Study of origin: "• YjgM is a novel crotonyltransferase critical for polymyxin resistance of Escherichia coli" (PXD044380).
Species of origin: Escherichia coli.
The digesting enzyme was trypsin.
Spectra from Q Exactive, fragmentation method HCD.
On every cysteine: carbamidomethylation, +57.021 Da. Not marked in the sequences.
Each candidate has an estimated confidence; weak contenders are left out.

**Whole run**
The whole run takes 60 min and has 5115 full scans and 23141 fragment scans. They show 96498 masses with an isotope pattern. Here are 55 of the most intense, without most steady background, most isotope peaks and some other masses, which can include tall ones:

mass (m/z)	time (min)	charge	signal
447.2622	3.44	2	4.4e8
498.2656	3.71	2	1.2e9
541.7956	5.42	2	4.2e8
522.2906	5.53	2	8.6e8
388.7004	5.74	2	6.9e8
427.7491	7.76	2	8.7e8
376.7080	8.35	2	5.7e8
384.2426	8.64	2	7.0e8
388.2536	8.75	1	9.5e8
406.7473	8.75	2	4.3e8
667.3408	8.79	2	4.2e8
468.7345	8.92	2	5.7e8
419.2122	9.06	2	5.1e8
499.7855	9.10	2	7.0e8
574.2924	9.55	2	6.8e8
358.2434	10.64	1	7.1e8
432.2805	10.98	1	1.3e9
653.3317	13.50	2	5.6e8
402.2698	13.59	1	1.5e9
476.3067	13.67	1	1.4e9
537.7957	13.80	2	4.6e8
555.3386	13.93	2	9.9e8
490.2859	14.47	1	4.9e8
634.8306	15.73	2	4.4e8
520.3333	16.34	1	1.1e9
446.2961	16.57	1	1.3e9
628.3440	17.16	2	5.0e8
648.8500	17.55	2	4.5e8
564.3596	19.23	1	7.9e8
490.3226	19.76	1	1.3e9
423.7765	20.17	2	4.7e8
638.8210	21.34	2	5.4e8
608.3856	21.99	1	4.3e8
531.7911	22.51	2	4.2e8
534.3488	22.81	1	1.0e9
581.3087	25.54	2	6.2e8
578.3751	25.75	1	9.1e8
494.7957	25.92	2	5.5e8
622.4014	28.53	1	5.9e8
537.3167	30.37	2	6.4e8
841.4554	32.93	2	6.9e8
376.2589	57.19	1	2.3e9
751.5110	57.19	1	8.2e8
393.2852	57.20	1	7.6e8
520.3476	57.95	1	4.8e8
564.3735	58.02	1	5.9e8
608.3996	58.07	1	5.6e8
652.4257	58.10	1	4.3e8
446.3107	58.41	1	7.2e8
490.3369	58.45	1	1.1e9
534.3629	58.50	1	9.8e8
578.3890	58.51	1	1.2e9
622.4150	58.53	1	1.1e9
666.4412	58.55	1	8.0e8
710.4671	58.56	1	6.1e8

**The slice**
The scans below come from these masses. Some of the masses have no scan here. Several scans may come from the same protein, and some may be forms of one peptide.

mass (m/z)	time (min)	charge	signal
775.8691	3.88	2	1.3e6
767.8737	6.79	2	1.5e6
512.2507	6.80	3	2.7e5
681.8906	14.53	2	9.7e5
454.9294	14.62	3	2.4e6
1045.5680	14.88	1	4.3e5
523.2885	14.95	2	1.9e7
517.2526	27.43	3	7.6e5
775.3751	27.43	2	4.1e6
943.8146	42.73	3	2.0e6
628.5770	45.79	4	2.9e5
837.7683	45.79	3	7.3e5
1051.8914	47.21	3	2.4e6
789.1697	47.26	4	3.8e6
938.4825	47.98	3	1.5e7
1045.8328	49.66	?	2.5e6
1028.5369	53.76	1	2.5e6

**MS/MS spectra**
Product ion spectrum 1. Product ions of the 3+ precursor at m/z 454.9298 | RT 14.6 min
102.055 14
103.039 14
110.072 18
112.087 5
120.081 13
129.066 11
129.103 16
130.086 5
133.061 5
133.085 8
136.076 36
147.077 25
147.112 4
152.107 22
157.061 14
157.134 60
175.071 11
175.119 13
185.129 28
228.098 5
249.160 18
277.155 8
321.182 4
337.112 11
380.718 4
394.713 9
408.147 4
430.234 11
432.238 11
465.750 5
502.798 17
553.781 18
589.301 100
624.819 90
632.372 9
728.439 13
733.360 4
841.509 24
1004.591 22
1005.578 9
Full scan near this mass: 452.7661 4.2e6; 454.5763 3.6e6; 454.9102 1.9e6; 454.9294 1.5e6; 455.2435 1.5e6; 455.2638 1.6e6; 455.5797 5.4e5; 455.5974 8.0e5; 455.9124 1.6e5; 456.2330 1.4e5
Proposed peptides:
- SSAIYLLRPTNK, probable
Source protein: PTS system galactitol-specific EIIA component (gatA, P69814)
Marked peaks: 136.08 imm Y, 147.08 a2, 841.51 y7, 1004.59 y8, 502.80 y8(2+), 129.10 y1-H2O, 157.06 b2-H2O, 728.44 y6, 175.07 b2, 228.10 b3-H2O, 112.09 imm R-NH3, 130.09 y1-NH3, 147.11 y1

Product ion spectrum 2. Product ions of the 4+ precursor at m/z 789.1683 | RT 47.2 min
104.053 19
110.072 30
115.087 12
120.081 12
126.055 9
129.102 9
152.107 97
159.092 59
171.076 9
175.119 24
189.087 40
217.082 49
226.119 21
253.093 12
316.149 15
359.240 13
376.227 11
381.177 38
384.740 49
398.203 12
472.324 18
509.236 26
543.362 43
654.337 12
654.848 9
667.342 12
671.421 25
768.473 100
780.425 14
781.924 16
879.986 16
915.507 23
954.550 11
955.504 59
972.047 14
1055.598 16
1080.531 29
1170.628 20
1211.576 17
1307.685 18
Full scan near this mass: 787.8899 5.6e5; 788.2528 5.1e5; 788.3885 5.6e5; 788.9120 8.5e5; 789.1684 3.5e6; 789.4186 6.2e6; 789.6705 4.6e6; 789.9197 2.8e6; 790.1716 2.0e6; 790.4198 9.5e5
Proposed peptides:
- SEVLTHIGNEMLAK(cr)GVVHDTWPQALIAR, confident
Source protein: PTS system galactitol-specific EIIA component (gatA, P69814)
Marked peaks: 768.47 y7, 159.09 imm W, 217.08 b2, 384.74 y7(2+), 543.36 y5, 189.09 a2, 110.07 imm H, 1080.53 b10, 671.42 y6, 175.12 y1, 915.51 y16(2+), 226.12 internal PQ, 1170.63 y10, 104.05 imm M, 1307.69 y11, 472.32 y4, 1211.58 b11, 879.99 y15(2+), 781.92 y14(2+), 1055.60 y9, 316.15 b3, 780.43 b7, 972.05 y17(2+), 359.24 y3, 667.34 b6, 253.09 internal HD, 954.55 y8, 376.23 y7-NH3(2+)

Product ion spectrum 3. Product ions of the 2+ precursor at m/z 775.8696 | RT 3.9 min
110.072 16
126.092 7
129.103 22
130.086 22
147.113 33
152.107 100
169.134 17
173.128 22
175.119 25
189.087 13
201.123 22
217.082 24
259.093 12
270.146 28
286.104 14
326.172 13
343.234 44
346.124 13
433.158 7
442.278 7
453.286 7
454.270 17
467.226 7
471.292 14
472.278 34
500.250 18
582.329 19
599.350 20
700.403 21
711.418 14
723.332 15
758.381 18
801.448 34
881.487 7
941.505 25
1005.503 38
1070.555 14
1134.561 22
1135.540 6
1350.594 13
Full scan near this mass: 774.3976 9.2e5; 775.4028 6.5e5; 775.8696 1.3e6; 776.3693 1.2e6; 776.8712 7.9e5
Proposed peptides:
- ISSEEGM(ox)TTQQK(cr)K, confident
Source protein: Protein FlxA (flxA, P77609)
Marked peaks: 343.23 y2, 1005.50 y8, 801.45 y6, 147.11 y1, 270.15 b3-H2O, 941.51 y8-CH4SO, 217.08 internal SE, 173.13 a2, 129.10 y1-H2O, 130.09 y1-NH3, 201.12 b2, 700.40 y5, 599.35 y4, 582.33 y4-NH3, 454.27 y3-NH3, 471.29 y3, 189.09 internal SE-CO, 346.12 internal SEE, 259.09 internal EE, 433.16 internal SSEE

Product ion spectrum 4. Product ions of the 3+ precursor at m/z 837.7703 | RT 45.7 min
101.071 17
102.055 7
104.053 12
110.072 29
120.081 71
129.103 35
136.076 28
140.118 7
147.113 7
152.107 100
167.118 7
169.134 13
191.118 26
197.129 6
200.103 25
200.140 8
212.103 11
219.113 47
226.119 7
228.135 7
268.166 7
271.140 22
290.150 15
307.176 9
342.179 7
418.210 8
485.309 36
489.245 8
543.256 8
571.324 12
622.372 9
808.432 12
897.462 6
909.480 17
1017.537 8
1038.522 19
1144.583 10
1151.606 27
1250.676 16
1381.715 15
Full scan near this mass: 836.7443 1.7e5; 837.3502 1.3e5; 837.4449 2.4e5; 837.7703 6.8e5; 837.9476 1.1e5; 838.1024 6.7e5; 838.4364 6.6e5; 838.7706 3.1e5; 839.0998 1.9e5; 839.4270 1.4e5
Proposed peptides:
- FAAQAVMGSAK(cr)MVLETGEHPGALK, probable
Source protein: Pyrroline-5-carboxylate reductase (proC, P0A9L8)
Marked peaks: 120.08 imm F, 219.11 b2, 485.31 y5, 129.10 y1-H2O, 110.07 imm H, 1151.61 y11, 191.12 a2, 200.10 internal AQ, 271.14 internal AAQ, 1038.52 y10, 909.48 y9, 101.07 imm Q, 1250.68 y12, 1381.72 y13, 290.15 b3, 808.43 y8, 104.05 imm M, 622.37 y6, 489.25 b5, 418.21 b4, 147.11 y1, 342.18 internal AAQA, 226.12 internal PGA, 268.17 internal AK(cr), 102.06 imm E

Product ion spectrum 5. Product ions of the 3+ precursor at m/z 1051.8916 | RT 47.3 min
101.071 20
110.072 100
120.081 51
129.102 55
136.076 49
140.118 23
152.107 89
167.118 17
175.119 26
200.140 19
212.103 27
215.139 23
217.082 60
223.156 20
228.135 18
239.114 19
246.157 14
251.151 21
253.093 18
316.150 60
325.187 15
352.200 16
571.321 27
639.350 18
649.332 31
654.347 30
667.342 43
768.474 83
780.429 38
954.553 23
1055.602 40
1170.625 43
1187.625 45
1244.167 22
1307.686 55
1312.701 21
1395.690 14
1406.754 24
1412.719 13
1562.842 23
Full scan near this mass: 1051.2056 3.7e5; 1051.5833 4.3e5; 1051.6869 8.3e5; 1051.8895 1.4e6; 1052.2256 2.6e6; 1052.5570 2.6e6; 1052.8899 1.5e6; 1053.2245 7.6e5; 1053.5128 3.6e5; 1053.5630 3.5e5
The same neutral mass as scan 2, in a different charge state and at about the same time. The peaks in common include scan 2's b6, b7, y1, y7, y8, y9, y10 and y11.
Proposed peptides:
- SEVLTHIGNEMLAK(cr)GVVHDTWPQALIAR, confident
Source protein: PTS system galactitol-specific EIIA component (gatA, P69814)
Marked peaks: 110.07 imm H, 768.47 y7, 217.08 b2, 316.15 b3, 1307.69 y11, 1187.63 y21(2+), 1170.63 y10, 667.34 b6, 1055.60 y9, 780.43 b7, 649.33 b6-H2O, 654.35 y11(2+), 175.12 y1, 1406.75 y12, 954.55 y8, 215.14 internal LT, 1562.84 y14, 1244.17 y22(2+), 251.15 internal HI, 1312.70 y23(2+), 101.07 imm Q, 223.16 internal HI-CO, 239.11 internal TH, 639.35 a6, 253.09 internal HD, 352.20 internal LTH, 325.19 internal AK(cr)G, 1395.69 b13, 246.16 y2

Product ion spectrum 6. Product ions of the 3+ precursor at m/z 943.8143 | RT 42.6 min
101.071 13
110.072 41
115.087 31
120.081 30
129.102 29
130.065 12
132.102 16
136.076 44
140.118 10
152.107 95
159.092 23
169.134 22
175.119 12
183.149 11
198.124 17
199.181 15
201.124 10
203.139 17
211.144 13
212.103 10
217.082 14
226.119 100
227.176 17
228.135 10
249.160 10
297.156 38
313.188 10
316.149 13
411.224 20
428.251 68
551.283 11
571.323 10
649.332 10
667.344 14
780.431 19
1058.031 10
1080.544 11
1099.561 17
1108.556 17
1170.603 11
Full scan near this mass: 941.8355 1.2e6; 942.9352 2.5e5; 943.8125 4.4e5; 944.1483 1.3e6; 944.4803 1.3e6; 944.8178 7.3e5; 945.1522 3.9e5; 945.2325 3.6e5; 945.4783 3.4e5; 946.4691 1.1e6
Proposed peptides:
- SEVLTHIGNEM(ox)LAK(cr)GVVHDTWPQAL, possible
Source protein: PTS system galactitol-specific EIIA component (gatA, P69814), if the peptide is right
Marked peaks: 428.25 y4, 110.07 imm H, 297.16 internal PQA, 159.09 imm W, 411.22 b4-H2O, 780.43 b7, 1099.56 b20-H2O(2+), 203.14 y2, 1108.56 b20(2+), 132.10 y1, 217.08 b2, 667.34 b6, 316.15 b3, 101.07 imm Q, 1058.03 b19(2+), 649.33 b6-H2O, 313.19 y3-H2O

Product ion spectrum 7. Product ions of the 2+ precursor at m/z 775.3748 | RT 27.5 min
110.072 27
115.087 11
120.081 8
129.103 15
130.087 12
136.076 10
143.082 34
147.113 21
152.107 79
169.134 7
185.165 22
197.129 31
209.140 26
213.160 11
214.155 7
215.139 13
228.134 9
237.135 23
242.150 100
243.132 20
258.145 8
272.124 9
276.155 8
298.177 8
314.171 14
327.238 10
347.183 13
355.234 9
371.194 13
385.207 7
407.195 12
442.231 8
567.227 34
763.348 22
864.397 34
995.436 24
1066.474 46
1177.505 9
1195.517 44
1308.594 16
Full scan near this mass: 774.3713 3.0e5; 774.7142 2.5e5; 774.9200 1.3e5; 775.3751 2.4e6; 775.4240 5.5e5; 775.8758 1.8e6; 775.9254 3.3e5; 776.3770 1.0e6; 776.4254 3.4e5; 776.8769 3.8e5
Proposed peptides:
- AAVIEAMTK(cr)CMEK, confident
Source protein: Pyrroline-5-carboxylate reductase (proC, P0A9L8)
Marked peaks: 242.15 b3, 1066.47 y8, 1195.52 y9, 864.40 y6, 143.08 b2, 567.23 y4, 995.44 y7, 185.17 internal VI-CO, 763.35 y5, 147.11 y1, 243.13 internal IE, 1308.59 y10, 129.10 y1-H2O, 314.17 internal IEA, 215.14 internal IE-CO, 407.20 y3, 130.09 y1-NH3, 213.16 internal VI, 115.09 a2, 327.24 a4, 355.23 b4, 1177.51 y9-H2O, 276.16 y2, 258.15 y2-H2O, 298.18 internal TK(cr), 214.16 a3

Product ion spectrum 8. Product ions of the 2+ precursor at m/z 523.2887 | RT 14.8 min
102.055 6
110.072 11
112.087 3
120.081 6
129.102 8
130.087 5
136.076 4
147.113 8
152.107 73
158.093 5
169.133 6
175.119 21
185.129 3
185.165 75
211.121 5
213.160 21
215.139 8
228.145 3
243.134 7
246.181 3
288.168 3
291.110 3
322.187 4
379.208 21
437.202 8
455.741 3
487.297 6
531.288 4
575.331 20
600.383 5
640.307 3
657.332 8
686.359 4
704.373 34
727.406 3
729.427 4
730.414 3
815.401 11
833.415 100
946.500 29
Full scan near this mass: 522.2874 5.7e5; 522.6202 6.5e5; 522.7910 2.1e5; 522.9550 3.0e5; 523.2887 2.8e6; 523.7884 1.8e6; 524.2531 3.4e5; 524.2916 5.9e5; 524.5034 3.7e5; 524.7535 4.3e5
Proposed peptides:
- VLEEK(cr)GFR, confident
Source protein: Pyrroline-5-carboxylate reductase (proC, P0A9L8)
Marked peaks: 833.42 y6, 185.17 a2, 704.37 y5, 946.50 y7, 213.16 b2, 175.12 y1, 379.21 y3, 575.33 y4, 815.40 y6-H2O, 215.14 internal LE-CO, 243.13 internal LE, 102.06 imm E, 120.08 imm F, 158.09 y1-NH3, 686.36 y5-H2O, 322.19 y2, 288.17 y4(2+), 112.09 imm R-NH3

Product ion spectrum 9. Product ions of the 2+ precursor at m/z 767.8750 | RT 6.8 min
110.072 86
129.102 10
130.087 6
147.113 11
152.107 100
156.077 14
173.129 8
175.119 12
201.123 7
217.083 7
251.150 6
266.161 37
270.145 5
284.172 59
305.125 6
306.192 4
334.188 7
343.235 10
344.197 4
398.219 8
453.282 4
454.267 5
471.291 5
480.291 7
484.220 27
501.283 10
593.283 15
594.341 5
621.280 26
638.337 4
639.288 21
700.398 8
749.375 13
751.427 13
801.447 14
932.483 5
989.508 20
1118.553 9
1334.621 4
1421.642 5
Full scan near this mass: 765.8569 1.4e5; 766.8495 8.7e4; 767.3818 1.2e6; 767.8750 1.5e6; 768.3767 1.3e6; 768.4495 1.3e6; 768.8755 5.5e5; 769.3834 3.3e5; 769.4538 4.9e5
Against scan 3, this peptide measures about 15.99 Da lighter. Recurring here: scan 3's b2, y1, y2, y3, y5 and y6. Shifted by that mass: that scan's y8 to 989.51.
Proposed peptides:
- ISSEEGMTTQQK(cr)K, confident
Source protein: Protein FlxA (flxA, P77609)
Marked peaks: 989.51 y8, 801.45 y6, 147.11 y1, 129.10 y1-H2O, 343.24 y2, 1118.55 y9, 173.13 a2, 700.40 y5, 201.12 b2, 130.09 y1-NH3, 454.27 y3-NH3, 270.15 b3-H2O, 932.48 y7, 471.29 y3, 1421.64 y12, 1334.62 y11, 453.28 y3-H2O

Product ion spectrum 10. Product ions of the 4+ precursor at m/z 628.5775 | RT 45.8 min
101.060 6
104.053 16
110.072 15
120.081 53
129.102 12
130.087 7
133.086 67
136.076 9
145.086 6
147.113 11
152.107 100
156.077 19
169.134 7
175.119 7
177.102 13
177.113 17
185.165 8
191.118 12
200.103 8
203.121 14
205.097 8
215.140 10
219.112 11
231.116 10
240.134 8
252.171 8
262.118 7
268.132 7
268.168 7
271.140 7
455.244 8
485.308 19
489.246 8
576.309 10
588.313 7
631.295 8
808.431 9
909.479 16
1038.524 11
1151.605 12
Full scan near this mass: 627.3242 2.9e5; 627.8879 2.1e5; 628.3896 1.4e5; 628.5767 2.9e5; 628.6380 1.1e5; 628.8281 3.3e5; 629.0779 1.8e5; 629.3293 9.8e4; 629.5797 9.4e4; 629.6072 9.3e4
Same neutral mass as scan 4, at another charge and at about the same time. The peaks in common include scan 4's b2, b5, y1, y5, y8, y9, y10 and y11.
Proposed peptides:
- FAAQAVMGSAK(cr)MVLETGEHPGALK, probable
Source protein: Pyrroline-5-carboxylate reductase (proC, P0A9L8)
Marked peaks: 120.08 imm F, 485.31 y5, 104.05 imm M, 909.48 y9, 110.07 imm H, 129.10 y1-H2O, 191.12 a2, 1151.61 y11, 147.11 y1, 219.11 b2, 1038.52 y10, 576.31 y11(2+), 808.43 y8, 489.25 b5, 455.24 y9(2+), 271.14 internal AAQ, 130.09 y1-NH3, 588.31 b6

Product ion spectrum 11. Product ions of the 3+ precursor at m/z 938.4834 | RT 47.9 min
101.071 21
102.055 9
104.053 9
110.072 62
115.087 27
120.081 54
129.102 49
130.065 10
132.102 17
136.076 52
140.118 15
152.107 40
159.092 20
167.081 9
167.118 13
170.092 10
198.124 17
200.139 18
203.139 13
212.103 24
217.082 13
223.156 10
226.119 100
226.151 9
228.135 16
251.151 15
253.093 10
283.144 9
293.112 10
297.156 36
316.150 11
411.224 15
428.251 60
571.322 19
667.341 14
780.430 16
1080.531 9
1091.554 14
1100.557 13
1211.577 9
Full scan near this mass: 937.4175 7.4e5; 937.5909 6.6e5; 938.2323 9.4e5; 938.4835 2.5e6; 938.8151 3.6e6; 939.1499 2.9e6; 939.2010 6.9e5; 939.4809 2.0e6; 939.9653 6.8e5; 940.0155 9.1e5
Proposed peptides:
- SEVLTHIGNEMLAK(cr)GVVHDTWPQAL, possible
Source protein: PTS system galactitol-specific EIIA component (gatA, P69814), if the peptide is right
Marked peaks: 110.07 imm H, 428.25 y4, 297.16 internal PQA, 101.07 imm Q, 159.09 imm W, 132.10 y1, 780.43 b7, 411.22 b4-H2O, 1091.55 b20-H2O(2+), 667.34 b6, 203.14 y2, 1100.56 b20(2+), 217.08 b2, 316.15 b3, 102.06 imm E, 104.05 imm M, 1211.58 b11, 1080.53 b10

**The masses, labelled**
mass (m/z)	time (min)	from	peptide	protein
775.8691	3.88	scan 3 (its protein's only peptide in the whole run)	ISSEEGM(ox)TTQQK(cr)K	flxA (rests on one peptide)
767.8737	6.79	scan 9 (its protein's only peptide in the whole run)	ISSEEGMTTQQK(cr)K	flxA (rests on one peptide)
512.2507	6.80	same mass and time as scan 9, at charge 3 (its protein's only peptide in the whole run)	ISSEEGMTTQQK(cr)K	flxA (rests on one peptide)
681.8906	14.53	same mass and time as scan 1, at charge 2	SSAIYLLRPTNK	gatA
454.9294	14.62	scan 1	SSAIYLLRPTNK	gatA
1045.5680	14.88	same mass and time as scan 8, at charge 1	VLEEK(cr)GFR	proC
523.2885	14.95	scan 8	VLEEK(cr)GFR	proC
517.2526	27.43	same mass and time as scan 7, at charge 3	AAVIEAMTK(cr)CMEK	proC
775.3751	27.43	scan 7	AAVIEAMTK(cr)CMEK	proC
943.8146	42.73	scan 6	SEVLTHIGNEM(ox)LAK(cr)GVVHDTWPQAL (only a guess)	gatA, if the peptide is right
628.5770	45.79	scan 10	FAAQAVMGSAK(cr)MVLETGEHPGALK	proC
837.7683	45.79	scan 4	FAAQAVMGSAK(cr)MVLETGEHPGALK	proC
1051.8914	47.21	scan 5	SEVLTHIGNEMLAK(cr)GVVHDTWPQALIAR	gatA
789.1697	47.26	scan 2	SEVLTHIGNEMLAK(cr)GVVHDTWPQALIAR	gatA
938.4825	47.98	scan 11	SEVLTHIGNEMLAK(cr)GVVHDTWPQAL (only a guess)	gatA, if the peptide is right
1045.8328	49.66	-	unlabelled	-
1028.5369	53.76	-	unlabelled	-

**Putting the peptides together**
- Scans 1, 2 and 5: 2 peptides of PTS system galactitol-specific EIIA component (gatA, P69814). These scans cover residues 16-43 and 70-81 of its 150 residues. Scans 6 and 11 may belong here too.
- Scans 4, 7, 8 and 10: 3 peptides of Pyrroline-5-carboxylate reductase (proC, P0A9L8). These scans cover residues 203-226 and 242-262 of its 269 residues.